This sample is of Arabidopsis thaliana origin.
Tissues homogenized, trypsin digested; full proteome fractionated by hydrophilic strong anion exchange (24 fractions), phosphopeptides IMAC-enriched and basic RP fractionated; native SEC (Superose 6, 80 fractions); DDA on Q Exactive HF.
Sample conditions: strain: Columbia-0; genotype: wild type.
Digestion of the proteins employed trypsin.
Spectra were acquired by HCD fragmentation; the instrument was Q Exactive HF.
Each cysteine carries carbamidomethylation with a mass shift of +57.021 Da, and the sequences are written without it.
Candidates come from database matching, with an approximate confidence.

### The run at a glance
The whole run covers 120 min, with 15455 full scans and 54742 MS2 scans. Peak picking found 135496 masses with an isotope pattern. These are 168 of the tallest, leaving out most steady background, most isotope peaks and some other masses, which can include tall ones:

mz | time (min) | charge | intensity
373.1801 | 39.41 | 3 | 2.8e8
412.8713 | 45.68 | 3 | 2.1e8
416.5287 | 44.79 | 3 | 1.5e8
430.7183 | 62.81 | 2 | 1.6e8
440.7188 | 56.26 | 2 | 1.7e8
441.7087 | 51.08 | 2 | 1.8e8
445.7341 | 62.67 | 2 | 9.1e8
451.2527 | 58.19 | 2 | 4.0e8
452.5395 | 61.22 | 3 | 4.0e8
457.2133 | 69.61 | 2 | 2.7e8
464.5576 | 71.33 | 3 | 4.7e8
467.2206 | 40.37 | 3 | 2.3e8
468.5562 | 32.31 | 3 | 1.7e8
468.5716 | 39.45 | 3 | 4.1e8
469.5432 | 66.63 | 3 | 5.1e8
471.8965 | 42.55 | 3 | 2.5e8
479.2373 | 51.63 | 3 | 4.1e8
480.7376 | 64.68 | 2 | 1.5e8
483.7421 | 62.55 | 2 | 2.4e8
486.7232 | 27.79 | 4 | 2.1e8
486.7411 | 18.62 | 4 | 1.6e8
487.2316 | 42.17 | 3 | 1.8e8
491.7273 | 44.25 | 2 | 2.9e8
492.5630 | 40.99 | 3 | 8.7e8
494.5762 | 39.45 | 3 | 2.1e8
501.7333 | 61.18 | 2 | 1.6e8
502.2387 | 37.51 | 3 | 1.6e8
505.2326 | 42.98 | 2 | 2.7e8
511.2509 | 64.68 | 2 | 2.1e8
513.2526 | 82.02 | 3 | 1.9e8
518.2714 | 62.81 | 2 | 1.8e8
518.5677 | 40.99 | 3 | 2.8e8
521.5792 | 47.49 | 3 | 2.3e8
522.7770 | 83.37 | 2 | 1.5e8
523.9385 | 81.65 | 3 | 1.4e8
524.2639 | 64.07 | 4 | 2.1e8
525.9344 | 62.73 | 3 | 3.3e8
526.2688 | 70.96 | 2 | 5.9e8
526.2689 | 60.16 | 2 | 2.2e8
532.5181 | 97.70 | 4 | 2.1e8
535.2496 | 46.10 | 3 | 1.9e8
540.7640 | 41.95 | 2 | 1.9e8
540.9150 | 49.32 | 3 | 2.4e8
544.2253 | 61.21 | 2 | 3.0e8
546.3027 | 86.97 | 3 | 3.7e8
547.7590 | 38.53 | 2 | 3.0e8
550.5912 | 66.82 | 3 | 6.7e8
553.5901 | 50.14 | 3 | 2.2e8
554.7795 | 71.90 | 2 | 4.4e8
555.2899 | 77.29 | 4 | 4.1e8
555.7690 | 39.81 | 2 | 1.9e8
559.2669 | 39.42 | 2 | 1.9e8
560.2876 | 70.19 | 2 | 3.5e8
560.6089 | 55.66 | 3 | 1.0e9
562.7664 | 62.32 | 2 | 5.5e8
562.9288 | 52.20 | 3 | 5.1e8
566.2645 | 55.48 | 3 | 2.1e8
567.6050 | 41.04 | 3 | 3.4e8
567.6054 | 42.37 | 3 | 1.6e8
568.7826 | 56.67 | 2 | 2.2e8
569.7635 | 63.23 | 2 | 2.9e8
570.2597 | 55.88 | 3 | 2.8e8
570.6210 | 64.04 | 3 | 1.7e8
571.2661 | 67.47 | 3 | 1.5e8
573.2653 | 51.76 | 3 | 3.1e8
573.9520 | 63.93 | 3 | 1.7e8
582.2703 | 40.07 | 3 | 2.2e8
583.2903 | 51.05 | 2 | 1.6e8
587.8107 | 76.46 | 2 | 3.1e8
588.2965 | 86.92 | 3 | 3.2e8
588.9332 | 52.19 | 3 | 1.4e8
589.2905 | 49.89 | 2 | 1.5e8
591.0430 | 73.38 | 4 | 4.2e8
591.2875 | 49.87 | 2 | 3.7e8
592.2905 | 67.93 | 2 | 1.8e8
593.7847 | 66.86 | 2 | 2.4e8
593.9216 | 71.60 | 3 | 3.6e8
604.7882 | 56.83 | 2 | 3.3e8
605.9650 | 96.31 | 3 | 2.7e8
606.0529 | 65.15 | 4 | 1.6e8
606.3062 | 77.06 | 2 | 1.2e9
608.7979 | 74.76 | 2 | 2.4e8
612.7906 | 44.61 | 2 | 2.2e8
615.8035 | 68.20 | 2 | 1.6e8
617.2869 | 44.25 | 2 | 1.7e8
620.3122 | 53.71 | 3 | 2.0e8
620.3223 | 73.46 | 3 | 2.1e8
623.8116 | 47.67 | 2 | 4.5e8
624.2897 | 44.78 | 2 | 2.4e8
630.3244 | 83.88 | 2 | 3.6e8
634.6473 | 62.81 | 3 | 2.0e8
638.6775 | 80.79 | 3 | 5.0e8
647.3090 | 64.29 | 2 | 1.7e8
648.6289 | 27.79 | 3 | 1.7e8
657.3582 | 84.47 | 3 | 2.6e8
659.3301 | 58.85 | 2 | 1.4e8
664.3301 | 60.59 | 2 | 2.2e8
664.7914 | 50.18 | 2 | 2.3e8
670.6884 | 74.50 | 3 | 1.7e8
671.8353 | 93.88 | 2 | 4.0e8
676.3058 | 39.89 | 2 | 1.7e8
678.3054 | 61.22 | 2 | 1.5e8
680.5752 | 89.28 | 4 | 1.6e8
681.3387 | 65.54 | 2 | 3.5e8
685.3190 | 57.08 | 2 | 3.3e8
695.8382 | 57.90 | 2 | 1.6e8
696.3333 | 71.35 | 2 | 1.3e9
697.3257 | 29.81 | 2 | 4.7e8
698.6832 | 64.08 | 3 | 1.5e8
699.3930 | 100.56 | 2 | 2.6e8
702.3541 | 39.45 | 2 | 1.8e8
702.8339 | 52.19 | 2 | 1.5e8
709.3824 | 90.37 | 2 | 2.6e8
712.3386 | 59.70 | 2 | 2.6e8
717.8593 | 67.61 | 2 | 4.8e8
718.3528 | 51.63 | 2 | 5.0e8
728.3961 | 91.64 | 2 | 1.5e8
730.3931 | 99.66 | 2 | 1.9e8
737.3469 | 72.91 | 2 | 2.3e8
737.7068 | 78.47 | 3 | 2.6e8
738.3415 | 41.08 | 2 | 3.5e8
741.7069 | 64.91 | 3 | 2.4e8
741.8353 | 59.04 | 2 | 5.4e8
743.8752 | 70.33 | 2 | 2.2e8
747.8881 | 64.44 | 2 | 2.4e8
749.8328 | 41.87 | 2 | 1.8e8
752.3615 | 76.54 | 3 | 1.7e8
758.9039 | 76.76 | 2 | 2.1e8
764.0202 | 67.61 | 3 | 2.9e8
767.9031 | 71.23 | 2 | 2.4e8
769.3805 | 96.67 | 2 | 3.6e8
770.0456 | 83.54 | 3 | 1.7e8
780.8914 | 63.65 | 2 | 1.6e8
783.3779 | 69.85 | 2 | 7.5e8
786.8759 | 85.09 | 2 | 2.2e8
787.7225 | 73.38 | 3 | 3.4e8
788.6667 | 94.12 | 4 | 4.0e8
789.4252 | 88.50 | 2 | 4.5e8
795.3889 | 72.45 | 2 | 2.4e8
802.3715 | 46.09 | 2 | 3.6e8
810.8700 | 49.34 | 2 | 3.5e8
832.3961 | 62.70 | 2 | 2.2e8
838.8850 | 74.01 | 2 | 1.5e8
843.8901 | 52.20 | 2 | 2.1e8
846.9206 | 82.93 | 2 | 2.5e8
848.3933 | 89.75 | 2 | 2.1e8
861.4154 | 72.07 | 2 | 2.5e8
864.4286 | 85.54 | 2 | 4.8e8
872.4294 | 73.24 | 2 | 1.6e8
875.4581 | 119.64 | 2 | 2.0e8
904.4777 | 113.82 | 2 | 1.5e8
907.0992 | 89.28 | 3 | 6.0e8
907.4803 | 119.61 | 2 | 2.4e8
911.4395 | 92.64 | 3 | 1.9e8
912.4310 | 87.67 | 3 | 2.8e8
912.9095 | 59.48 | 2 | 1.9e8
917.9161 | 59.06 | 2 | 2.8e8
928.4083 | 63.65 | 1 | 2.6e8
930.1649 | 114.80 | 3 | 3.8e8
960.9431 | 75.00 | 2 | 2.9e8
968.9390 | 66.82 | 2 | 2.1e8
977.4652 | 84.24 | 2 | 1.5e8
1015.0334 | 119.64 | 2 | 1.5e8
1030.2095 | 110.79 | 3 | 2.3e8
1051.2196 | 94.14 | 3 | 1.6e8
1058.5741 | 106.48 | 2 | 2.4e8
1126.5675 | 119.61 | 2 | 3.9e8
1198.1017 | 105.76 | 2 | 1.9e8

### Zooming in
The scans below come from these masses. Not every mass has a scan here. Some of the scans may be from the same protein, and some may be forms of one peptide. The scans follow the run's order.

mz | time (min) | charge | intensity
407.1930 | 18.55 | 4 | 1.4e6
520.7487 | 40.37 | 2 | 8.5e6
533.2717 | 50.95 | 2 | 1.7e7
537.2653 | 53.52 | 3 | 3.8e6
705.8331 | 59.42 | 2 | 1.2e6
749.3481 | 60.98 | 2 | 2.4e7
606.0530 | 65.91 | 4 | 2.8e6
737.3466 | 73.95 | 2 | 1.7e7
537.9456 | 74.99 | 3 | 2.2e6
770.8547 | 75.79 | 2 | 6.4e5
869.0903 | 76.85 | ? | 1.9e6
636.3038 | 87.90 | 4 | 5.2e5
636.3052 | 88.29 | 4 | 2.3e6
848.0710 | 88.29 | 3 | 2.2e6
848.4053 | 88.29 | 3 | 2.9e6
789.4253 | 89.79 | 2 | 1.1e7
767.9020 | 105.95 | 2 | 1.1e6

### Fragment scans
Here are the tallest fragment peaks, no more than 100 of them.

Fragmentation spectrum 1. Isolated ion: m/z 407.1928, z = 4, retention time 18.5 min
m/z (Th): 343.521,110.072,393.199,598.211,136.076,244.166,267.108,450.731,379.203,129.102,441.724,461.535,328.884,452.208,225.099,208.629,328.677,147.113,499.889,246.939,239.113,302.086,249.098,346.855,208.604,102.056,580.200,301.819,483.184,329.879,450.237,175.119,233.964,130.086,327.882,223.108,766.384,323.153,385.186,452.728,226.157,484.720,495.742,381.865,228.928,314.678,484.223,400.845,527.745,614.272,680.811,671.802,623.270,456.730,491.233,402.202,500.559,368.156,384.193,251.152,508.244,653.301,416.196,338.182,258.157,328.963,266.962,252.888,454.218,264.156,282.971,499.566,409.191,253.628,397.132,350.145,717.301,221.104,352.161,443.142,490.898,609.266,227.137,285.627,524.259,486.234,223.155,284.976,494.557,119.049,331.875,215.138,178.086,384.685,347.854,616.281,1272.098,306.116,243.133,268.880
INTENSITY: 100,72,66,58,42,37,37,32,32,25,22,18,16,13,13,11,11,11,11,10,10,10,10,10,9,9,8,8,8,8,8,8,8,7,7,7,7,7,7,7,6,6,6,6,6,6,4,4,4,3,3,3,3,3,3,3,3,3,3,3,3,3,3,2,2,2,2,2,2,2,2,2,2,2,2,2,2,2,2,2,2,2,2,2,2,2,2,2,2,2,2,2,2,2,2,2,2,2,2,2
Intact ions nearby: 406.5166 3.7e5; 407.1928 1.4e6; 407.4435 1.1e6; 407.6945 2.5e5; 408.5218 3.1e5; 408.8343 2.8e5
Candidate: HETDDVRDREEPK (prob. 85%)
Source protein: Pre-mRNA-splicing factor 38 (PRP38, Q8LB54)
Fragment ions: 102.056 [immonium E]; 110.072 [immonium H]; 129.102 [y1-18]; 130.086 [y1-17]; 147.113 [y1]; 226.157 [y2-18]; 227.137 [y2-17]; 239.113 [a2]; 244.166 [y2]; 249.098 [b2-18]; 267.108 [b2]; 343.521 [y8^3+]; 350.145 [b3-18]; 368.156 [b3]; 381.865 [y9^3+]; 456.730 [y7-17^2+]; 461.535 [b11^3+]; 483.184 [b4]; 486.234 [int(DDVR)]; 580.200 [b5-18]; 598.211 [b5]

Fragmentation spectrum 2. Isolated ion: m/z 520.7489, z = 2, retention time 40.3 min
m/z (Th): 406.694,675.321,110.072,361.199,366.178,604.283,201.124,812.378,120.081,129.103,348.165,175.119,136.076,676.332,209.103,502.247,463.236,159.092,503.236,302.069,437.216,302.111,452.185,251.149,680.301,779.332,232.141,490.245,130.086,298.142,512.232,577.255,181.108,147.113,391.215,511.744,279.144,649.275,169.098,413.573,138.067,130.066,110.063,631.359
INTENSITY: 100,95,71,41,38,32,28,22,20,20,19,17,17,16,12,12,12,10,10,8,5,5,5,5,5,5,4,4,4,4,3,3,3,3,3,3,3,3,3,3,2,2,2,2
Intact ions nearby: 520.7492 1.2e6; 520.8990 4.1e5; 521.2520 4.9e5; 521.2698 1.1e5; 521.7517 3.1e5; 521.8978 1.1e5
Candidate: DLHANEWR (prob. 99%)
Source protein: Auxin response factor 2 (ARF2, Q94JM3)
Fragment ions: 110.072 [immonium H]; 159.092 [immonium W]; 175.119 [y1]; 181.108 [int(HA-28)]; 201.124 [a2]; 209.103 [int(HA)]; 251.149 [int(LH)]; 348.165 [b3-18]; 361.199 [y2]; 366.178 [b3]; 406.694 [y6^2+]; 437.216 [b4]; 463.236 [y7^2+]; 490.245 [y3]; 511.744 [precursor-18^2+]; 512.232 [precursor-17^2+]; 604.283 [y4]; 675.321 [y5]; 680.301 [b6]; 812.378 [y6]

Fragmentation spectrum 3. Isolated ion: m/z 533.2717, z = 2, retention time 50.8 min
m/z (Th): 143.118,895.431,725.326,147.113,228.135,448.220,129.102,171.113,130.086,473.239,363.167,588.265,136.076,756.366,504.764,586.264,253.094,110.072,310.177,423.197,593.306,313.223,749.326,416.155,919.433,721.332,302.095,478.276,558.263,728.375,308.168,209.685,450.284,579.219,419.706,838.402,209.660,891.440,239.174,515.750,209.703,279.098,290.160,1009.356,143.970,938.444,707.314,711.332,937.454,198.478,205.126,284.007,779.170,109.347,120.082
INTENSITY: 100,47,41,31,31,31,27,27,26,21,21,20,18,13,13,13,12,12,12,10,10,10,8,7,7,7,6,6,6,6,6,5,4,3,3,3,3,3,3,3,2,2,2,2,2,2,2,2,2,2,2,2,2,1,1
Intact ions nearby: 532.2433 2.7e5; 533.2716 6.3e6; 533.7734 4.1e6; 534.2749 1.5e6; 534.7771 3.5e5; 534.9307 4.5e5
Candidate: GLGLHDYYK (prob. 99%)
Source protein: Transcription factor GTE1 (GTE1, Q84XV2)
Fragment ions: 110.072 [immonium H]; 129.102 [y1-18]; 130.086 [y1-17]; 136.076 [immonium Y]; 143.118 [a2]; 147.113 [y1]; 171.113 [b2]; 228.135 [b3]; 253.094 [int(HD)]; 279.098 [int(DY)]; 310.177 [y2]; 363.167 [y5^2+]; 416.155 [int(HDY)]; 419.706 [y6^2+]; 423.197 [int(GLHD)]; 448.220 [y7^2+]; 450.284 [a5]; 473.239 [y3]; 478.276 [b5]; 504.764 [y8^2+]; 579.219 [int(HDYY)]; 588.265 [y4]; 593.306 [b6]; 707.314 [y5-18]; 725.326 [y5]; 728.375 [a7]; 756.366 [b7]; 838.402 [y6]; 891.440 [a8]; 895.431 [y7]; 919.433 [b8]

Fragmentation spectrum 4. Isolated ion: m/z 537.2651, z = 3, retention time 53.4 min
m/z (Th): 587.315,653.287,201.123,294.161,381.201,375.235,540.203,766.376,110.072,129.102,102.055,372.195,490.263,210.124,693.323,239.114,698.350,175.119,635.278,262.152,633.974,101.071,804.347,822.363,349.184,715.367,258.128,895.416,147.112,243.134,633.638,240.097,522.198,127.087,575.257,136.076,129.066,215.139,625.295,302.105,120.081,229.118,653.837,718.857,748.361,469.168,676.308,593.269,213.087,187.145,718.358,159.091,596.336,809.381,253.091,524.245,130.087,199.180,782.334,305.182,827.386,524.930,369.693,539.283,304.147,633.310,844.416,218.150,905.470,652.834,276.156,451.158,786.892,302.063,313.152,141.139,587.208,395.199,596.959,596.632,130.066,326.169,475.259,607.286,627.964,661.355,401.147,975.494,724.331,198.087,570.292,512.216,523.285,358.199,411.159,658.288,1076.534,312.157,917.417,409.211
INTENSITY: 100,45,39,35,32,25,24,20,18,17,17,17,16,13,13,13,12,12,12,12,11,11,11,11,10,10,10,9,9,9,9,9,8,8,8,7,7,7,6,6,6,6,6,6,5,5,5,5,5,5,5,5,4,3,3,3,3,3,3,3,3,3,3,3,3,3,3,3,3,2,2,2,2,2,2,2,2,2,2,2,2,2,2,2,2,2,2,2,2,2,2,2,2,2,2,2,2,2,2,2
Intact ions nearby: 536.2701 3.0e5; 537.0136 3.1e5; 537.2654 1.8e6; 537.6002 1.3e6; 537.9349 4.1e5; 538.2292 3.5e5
Candidate: ESHDAILEQPDISR (prob. 99%)
Source protein: SPX domain-containing membrane protein At1g63010 (At1g63010, Q2V4F9)
Fragment ions: 101.071 [immonium Q]; 102.055 [a1]; 110.072 [immonium H]; 175.119 [y1]; 201.123 [int(IS)]; 213.087 [int(PD)]; 215.139 [int(LE-28)]; 229.118 [int(DI)]; 243.134 [int(LE)]; 253.091 [int(HD)]; 262.152 [y2]; 294.161 [y5^2+]; 326.169 [int(PDI)]; 349.184 [y6-18^2+]; 375.235 [y3]; 411.159 [int(SHDA)]; 451.158 [b4-18]; 469.168 [b4]; 490.263 [y4]; 522.198 [b5-18]; 540.203 [b5]; 570.292 [y5-17]; 587.315 [y5]; 625.295 [a6]; 635.278 [b6-18]; 653.287 [b6]; 698.350 [y6-17]; 715.367 [y6]; 748.361 [b7-18]; 766.376 [b7]; 827.386 [y7-17]; 844.416 [y7]; 895.416 [b8]

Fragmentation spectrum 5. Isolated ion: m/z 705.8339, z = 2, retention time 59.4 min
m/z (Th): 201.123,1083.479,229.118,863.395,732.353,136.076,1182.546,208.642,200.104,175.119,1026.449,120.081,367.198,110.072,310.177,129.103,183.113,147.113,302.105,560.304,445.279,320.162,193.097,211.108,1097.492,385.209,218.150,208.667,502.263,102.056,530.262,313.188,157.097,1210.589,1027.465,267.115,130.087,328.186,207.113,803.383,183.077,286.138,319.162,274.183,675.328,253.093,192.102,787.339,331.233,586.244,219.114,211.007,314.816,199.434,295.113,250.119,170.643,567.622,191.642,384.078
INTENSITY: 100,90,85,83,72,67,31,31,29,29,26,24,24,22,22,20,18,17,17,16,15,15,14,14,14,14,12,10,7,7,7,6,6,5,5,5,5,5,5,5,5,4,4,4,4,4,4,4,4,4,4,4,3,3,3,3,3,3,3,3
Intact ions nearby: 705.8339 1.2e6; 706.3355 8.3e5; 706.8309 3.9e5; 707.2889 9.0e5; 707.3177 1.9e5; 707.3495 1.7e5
Candidate: EVVGYMGDDNLAK (prob. 99%)
Source protein: Malate dehydrogenase 1, mitochondrial (At1g53240, Q9ZP06)
Fragment ions: 102.056 [a1]; 129.103 [y1-18]; 130.087 [y1-17]; 136.076 [immonium Y]; 147.113 [y1]; 157.097 [int(VG)]; 201.123 [a2]; 211.108 [b2-18]; 218.150 [y2]; 229.118 [b2]; 267.115 [int(YM-28)]; 295.113 [int(YM)]; 310.177 [b3-18]; 320.162 [int(VGY)]; 328.186 [b3]; 331.233 [y3]; 367.198 [b4-18]; 385.209 [b4]; 445.279 [y4]; 530.262 [b5-18]; 560.304 [y5]; 675.328 [y6]; 732.353 [y7]; 863.395 [y8]; 1026.449 [y9]; 1083.479 [y10]; 1182.546 [y11]

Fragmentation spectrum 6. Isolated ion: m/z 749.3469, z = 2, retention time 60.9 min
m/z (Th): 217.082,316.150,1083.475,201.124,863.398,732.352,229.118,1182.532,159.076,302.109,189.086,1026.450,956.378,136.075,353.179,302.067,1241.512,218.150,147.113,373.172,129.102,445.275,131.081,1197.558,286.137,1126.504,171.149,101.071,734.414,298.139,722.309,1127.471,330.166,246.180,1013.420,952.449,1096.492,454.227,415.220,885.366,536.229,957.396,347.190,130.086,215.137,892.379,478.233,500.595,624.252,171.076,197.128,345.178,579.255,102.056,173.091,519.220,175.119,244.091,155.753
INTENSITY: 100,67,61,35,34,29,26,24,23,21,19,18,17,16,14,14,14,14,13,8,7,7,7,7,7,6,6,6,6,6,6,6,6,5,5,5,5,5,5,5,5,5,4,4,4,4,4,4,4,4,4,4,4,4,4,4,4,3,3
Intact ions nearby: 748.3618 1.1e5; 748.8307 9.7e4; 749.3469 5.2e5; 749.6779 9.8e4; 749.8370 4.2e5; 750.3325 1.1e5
Compared with scan 5, the neutral mass is about 87.03 Da heavier. The peaks in common include scan 5's y1, y2, y4, y7, y8, y9, y10 and y11. Moved by the same mass: that scan's b2 to 316.150 (b3 here), b3 to 415.220 (b4 here).
Candidate: SEVVGYMGDDNLAK (prob. 99%)
Source protein: Malate dehydrogenase 1, mitochondrial (At1g53240, Q9ZP06)
Fragment ions: 102.056 [immonium E]; 129.102 [y1-18]; 130.086 [y1-17]; 136.075 [immonium Y]; 147.113 [y1]; 189.086 [a2]; 201.124 [y2-17]; 217.082 [b2]; 218.150 [y2]; 229.118 [int(EV)]; 298.139 [b3-18]; 316.150 [b3]; 415.220 [b4]; 445.275 [y4]; 454.227 [b5-18]; 732.352 [y7]; 863.398 [y8]; 1026.450 [y9]; 1083.475 [y10]; 1182.532 [y11]

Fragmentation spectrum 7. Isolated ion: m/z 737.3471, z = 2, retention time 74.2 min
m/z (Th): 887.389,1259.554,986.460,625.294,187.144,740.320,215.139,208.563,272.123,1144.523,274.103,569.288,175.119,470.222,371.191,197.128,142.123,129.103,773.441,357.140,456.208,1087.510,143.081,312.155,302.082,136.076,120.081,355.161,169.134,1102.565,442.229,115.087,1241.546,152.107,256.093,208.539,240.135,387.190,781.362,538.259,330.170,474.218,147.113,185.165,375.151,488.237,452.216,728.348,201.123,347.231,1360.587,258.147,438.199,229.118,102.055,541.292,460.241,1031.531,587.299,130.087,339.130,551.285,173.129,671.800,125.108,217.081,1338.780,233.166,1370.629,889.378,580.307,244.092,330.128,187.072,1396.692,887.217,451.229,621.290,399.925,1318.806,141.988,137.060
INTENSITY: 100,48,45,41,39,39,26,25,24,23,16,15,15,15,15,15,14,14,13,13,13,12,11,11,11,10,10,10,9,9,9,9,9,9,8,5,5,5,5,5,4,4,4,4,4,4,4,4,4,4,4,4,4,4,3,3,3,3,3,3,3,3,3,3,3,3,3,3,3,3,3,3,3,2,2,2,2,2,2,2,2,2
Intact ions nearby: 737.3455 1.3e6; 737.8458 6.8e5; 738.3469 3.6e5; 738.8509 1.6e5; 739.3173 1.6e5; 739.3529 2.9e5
Candidate: LTDGTVFDSSFER (prob. 99%)
Source protein: Peptidyl-prolyl cis-trans isomerase FKBP15-1 (FKBP15-1, Q38935) (or a close relative)
Fragment ions: 102.055 [immonium E]; 120.081 [immonium F]; 173.129 [int(TV-28)]; 175.119 [y1]; 187.144 [a2]; 197.128 [b2-18]; 201.123 [int(TV)]; 215.139 [b2]; 217.081 [int(TD)]; 240.135 [int(GTV-18)]; 256.093 [int(TDG-18)]; 258.147 [int(GTV)]; 274.103 [int(TDG)]; 312.155 [b3-18]; 330.170 [b3]; 375.151 [int(TDGT)]; 387.190 [b4]; 451.229 [y3]; 460.241 [a5]; 470.222 [b5-18]; 488.237 [b5]; 538.259 [y4]; 569.288 [b6-18]; 587.299 [b6]; 625.294 [y5]; 671.800 [y12-18^2+]; 728.348 [precursor-18^2+]; 740.320 [y6]; 887.389 [y7]; 986.460 [y8]; 1087.510 [y9]; 1144.523 [y10]; 1241.546 [y11-18]; 1259.554 [y11]; 1360.587 [y12]

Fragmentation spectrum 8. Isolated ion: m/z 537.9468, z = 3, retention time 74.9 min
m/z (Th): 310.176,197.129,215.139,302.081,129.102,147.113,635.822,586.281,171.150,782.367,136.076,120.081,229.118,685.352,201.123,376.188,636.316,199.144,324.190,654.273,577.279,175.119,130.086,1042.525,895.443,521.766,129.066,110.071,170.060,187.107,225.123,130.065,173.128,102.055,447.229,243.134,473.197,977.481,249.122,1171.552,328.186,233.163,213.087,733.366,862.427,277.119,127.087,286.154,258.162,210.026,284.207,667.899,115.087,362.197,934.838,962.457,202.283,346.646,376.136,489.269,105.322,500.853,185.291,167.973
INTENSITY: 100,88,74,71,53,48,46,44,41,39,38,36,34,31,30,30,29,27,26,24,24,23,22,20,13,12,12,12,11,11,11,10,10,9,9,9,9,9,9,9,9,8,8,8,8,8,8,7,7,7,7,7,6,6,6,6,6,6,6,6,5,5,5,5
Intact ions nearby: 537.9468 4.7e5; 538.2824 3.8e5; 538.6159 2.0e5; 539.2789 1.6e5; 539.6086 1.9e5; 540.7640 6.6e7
Candidate: EIVVEFIKNDDYK (prob. 99%)
Source protein: Pre-mRNA-splicing factor 38 (PRP38, Q8LB54)
Fragment ions: 102.055 [a1]; 120.081 [immonium F]; 129.102 [y1-18]; 130.086 [y1-17]; 136.076 [immonium Y]; 147.113 [y1]; 171.150 [int(VV-28)]; 199.144 [int(VV)]; 201.123 [int(VE-28)]; 215.139 [a2]; 225.123 [b2-18]; 229.118 [int(VE)]; 243.134 [b2]; 249.122 [int(EF-28)]; 277.119 [int(EF)]; 310.176 [y2]; 324.190 [b3-18]; 328.186 [int(VVE)]; 376.188 [int(VEF)]; 473.197 [int(KNDD)]; 489.269 [int(VEFI)]; 521.766 [y8^2+]; 577.279 [y9-18^2+]; 586.281 [y9^2+]; 635.822 [y10^2+]; 654.273 [y5]; 685.352 [y11^2+]; 733.366 [b12^2+]; 782.367 [y6]; 895.443 [y7]; 1042.525 [y8]; 1171.552 [y9]

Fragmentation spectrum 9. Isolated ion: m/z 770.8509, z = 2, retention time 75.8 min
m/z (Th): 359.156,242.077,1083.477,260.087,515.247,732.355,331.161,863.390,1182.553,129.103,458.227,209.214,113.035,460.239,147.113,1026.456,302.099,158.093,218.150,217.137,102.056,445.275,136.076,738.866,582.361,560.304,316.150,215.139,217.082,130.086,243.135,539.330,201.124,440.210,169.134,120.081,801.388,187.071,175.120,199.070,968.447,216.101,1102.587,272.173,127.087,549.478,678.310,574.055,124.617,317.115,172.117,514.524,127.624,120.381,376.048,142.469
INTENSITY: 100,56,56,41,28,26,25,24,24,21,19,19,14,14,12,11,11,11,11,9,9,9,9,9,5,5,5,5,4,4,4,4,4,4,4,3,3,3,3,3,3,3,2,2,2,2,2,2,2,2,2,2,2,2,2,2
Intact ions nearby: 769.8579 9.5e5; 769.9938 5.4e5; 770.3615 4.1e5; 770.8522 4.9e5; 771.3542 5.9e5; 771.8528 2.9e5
Relative to scan 6, this peptide measures about 43.01 Da heavier. The peaks in common include scan 6's y1, y2, y4, y7, y8, y9, y10 and y11. Moved by the same mass: scan 6's b2 to 260.087, b3 to 359.156, b4 to 458.227.
Candidate: (+43.01)-SEVVGYMGDDNLAK (prob. 90%)
Source protein: Malate dehydrogenase 1, mitochondrial (At1g53240, Q9ZP06)
Fragment ions: 102.056 [immonium E]; 129.103 [y1-18]; 130.086 [y1-17]; 136.076 [immonium Y]; 147.113 [y1]; 201.124 [y2-17]; 218.150 [y2]; 242.077 [b2-18]; 260.087 [b2]; 331.161 [a3]; 359.156 [b3]; 440.210 [b4-18]; 445.275 [y4]; 458.227 [b4]; 515.247 [b5]; 560.304 [y5]; 678.310 [b6]; 732.355 [y7]; 863.390 [y8]; 1026.456 [y9]; 1083.477 [y10]; 1182.553 [y11]

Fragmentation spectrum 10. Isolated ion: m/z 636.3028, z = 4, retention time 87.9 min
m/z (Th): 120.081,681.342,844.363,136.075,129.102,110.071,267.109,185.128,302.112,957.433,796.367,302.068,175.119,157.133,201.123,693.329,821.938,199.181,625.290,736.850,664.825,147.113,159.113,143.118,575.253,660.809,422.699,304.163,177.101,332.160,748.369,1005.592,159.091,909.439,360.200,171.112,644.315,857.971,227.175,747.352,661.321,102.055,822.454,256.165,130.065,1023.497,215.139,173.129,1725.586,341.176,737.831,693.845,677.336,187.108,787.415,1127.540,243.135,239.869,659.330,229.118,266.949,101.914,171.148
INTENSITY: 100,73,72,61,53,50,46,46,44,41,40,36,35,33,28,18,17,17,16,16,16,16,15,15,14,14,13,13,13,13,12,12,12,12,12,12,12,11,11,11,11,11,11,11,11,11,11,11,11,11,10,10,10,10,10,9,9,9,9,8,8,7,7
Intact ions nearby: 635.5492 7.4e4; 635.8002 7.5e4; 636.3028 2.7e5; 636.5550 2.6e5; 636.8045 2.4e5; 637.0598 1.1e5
Candidate: HEPTYTDLLSGFGTNIDPSHGQR (prob. 99%)
Source protein: Auxin response factor 2 (ARF2, Q94JM3)
Fragment ions: 102.055 [immonium E]; 110.071 [immonium H]; 120.081 [immonium F]; 136.075 [immonium Y]; 173.129 [int(LS-28)]; 175.119 [y1]; 199.181 [int(LL-28)]; 201.123 [int(LS)]; 227.175 [int(LL)]; 229.118 [int(DL)]; 267.109 [b2]; 341.176 [y6^2+]; 360.200 [y3]; 664.825 [y12^2+]; 681.342 [y6]; 693.329 [y13^2+]; 736.850 [y14^2+]; 747.352 [b21^3+]; 796.367 [y7]; 844.363 [b7]; 957.433 [b8]; 1023.497 [y9]

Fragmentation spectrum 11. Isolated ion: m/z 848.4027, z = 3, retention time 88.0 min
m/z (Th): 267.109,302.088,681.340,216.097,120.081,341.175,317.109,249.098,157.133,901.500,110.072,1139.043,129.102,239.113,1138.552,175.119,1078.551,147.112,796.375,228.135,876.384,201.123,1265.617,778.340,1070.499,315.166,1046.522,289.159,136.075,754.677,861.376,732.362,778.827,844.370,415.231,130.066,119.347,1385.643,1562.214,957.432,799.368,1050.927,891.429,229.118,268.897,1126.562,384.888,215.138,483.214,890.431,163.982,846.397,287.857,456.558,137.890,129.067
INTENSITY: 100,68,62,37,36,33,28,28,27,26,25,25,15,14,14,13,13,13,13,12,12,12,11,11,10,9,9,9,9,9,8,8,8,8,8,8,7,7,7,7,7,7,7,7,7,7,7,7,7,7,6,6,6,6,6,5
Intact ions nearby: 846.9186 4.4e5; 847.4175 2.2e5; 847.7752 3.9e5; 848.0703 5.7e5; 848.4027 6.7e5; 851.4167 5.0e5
Candidate: HEPTYTDLLSGFGTNIDPSHGQR isolated at M+1 (prob. 90%)
Source protein: Auxin response factor 2 (ARF2, Q94JM3)
Fragment ions: 110.072 [immonium H]; 120.081 [immonium F]; 136.075 [immonium Y]; 175.119 [y1]; 201.123 [int(LS)]; 216.097 [int(TN)]; 228.135 [int(NI)]; 229.118 [int(DL)]; 239.113 [a2]; 249.098 [b2-18]; 267.109 [b2]; 341.175 [y6^2+]; 681.340 [y6]; 796.375 [y7]; 957.432 [b8]; 1138.552 [y21^2+]

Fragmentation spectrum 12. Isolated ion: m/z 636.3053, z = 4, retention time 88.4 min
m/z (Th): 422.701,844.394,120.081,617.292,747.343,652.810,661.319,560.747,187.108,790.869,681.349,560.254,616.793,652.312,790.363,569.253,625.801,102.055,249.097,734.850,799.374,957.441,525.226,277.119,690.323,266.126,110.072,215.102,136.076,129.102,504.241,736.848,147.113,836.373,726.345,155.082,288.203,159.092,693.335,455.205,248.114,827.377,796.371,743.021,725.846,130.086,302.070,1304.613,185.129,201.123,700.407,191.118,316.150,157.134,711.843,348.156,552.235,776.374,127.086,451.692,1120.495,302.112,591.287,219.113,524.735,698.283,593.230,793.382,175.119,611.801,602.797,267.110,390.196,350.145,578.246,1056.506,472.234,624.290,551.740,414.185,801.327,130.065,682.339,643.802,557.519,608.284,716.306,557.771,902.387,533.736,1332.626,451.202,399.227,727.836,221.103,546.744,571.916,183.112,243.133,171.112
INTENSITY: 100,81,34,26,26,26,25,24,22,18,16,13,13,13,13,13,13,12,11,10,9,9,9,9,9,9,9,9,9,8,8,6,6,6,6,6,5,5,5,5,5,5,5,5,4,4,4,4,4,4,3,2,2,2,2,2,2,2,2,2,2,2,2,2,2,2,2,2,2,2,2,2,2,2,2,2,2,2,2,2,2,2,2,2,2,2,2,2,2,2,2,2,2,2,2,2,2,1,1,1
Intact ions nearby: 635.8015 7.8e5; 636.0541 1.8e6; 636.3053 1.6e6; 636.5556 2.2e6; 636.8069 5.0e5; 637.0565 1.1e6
Same precursor as scan 10. The peaks in common include scan 10's b2, b8, b21^3+, y1, y6, y7, y13^2+ and y14^2+.
Candidate: HEPTYTDLLSGFGTNIDPSHGQR (prob. 90%)
Source protein: Auxin response factor 2 (ARF2, Q94JM3)
Fragment ions: 102.055 [immonium E]; 110.072 [immonium H]; 120.081 [immonium F]; 136.076 [immonium Y]; 175.119 [y1]; 249.097 [b2-18]; 266.126 [y7^3+]; 267.110 [b2]; 591.287 [y11^2+]; 681.349 [y6]; 693.335 [y13^2+]; 727.836 [y14-18^2+]; 736.848 [y14^2+]; 747.343 [b21^3+]; 793.382 [y15^2+]; 796.371 [y7]; 957.441 [b8]; 1120.495 [b21^2+]

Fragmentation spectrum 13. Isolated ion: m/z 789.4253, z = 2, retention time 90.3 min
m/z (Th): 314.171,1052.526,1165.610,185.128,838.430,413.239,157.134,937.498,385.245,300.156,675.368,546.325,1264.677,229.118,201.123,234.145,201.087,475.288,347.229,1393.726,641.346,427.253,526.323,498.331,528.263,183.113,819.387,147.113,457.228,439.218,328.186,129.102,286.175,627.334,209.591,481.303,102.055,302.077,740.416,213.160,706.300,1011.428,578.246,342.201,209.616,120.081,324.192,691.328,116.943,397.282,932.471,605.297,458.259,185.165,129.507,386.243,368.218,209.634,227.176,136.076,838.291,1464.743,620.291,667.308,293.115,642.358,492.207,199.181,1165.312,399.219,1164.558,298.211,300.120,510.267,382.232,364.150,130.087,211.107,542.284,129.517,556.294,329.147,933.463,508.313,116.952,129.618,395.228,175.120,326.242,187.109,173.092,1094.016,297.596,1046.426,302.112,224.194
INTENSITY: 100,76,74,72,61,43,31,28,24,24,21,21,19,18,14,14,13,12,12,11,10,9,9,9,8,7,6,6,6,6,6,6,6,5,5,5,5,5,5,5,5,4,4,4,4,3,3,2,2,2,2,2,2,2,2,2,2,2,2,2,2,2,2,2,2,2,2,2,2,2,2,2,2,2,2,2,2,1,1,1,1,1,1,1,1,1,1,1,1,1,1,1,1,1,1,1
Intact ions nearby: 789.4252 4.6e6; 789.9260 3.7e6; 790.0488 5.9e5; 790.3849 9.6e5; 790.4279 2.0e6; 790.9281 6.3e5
Candidate: LAEVLDVYEAQLSK (prob. 99%)
Source protein: Glutathione S-transferase F10 (GSTF10, P42761)
Fragment ions: 102.055 [immonium E]; 129.102 [y1-18]; 130.087 [y1-17]; 136.076 [immonium Y]; 147.113 [y1]; 157.134 [a2]; 173.092 [int(AE-28)]; 183.113 [int(LS-18)]; 185.128 [b2]; 185.165 [int(VL-28)]; 201.087 [int(AE)]; 201.123 [int(LS)]; 211.107 [int(EV-18)]; 213.160 [int(VL)]; 229.118 [int(EV)]; 234.145 [y2]; 286.175 [a3]; 293.115 [int(YE)]; 300.156 [int(AEV)]; 314.171 [b3]; 324.192 [int(EVL-18)]; 328.186 [int(VLD)]; 329.147 [int(EAQ)]; 342.201 [int(EVL)]; 347.229 [y3]; 364.150 [int(YEA)]; 385.245 [a4]; 395.228 [b4-18]; 413.239 [b4]; 427.253 [int(VLDV)]; 457.228 [int(EVLD)]; 458.259 [y4-17]; 475.288 [y4]; 492.207 [int(YEAQ)]; 498.331 [a5]; 508.313 [b5-18]; 526.323 [b5]; 546.325 [y5]; 641.346 [b6]; 675.368 [y6]; 740.416 [b7]; 838.430 [y7]; 937.498 [y8]; 1052.526 [y9]; 1165.610 [y10]; 1264.677 [y11]; 1393.726 [y12]

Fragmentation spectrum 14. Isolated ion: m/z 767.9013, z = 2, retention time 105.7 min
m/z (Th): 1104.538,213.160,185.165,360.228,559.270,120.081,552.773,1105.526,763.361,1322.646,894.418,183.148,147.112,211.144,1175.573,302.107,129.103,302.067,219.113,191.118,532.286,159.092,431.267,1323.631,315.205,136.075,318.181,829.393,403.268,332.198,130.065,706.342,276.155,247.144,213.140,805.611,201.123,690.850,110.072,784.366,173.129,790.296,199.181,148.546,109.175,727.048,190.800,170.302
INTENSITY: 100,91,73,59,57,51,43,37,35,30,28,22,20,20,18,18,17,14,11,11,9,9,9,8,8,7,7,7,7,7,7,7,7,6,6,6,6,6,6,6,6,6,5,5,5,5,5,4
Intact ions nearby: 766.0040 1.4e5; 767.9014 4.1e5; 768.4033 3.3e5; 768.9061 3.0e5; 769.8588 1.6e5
Candidate: IVFAPLMGFPADEK (prob. 99%)
Source protein: Glutathione S-transferase F10 (GSTF10, P42761)
Fragment ions: 120.081 [immonium F]; 129.103 [y1-18]; 147.112 [y1]; 183.148 [int(PL-28)]; 185.165 [a2]; 191.118 [int(FA-28)]; 211.144 [int(PL)]; 213.160 [b2]; 219.113 [int(FA)]; 247.144 [int(VF)]; 276.155 [y2]; 318.181 [int(VFA)]; 360.228 [b3]; 403.268 [a4]; 431.267 [b4]; 552.773 [y10^2+]; 559.270 [y5]; 706.342 [y6]; 763.361 [y7]; 1104.538 [y10]; 1175.573 [y11]; 1322.646 [y12]

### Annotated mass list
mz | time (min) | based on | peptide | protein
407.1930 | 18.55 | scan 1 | HETDDVRDREEPK | PRP38
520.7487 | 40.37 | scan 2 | DLHANEWR | ARF2
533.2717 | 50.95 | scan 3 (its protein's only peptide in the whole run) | GLGLHDYYK | GTE1 (rests on one peptide)
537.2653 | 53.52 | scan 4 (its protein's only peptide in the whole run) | ESHDAILEQPDISR | At1g63010 (rests on one peptide)
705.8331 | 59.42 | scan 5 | EVVGYMGDDNLAK | At1g53240
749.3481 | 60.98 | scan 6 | SEVVGYMGDDNLAK | At1g53240
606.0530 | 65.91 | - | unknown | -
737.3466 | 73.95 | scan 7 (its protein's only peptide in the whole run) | LTDGTVFDSSFER | FKBP15-1 (or a close relative) (rests on one peptide)
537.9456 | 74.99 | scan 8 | EIVVEFIKNDDYK | PRP38
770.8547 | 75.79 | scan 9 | (+43.01)-SEVVGYMGDDNLAK | At1g53240
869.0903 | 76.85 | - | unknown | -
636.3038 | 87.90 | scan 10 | HEPTYTDLLSGFGTNIDPSHGQR | ARF2
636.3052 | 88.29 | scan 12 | HEPTYTDLLSGFGTNIDPSHGQR | ARF2
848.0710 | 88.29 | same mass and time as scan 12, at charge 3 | HEPTYTDLLSGFGTNIDPSHGQR | ARF2
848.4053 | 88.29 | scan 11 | HEPTYTDLLSGFGTNIDPSHGQR isolated at M+1 | ARF2
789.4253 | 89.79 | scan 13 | LAEVLDVYEAQLSK | GSTF10
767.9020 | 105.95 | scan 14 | IVFAPLMGFPADEK | GSTF10

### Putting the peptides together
- Scans 1 and 8: 2 peptides of Pre-mRNA-splicing factor 38 (PRP38, Q8LB54). These scans cover residues 85-97 and 305-317 of its 355 residues.
- Scans 2, 10, 11 and 12: 2 peptides of Auxin response factor 2 (ARF2, Q94JM3). These scans cover residues 208-215 and 504-526 of its 859 residues.
- Scans 5, 6 and 9: 2 peptides of Malate dehydrogenase 1, mitochondrial (At1g53240, Q9ZP06). These scans cover residues 80-93 of its 341 residues.
- Scans 13 and 14: 2 peptides of Glutathione S-transferase F10 (GSTF10, P42761). These scans cover residues 117-130 and 139-152 of its 215 residues.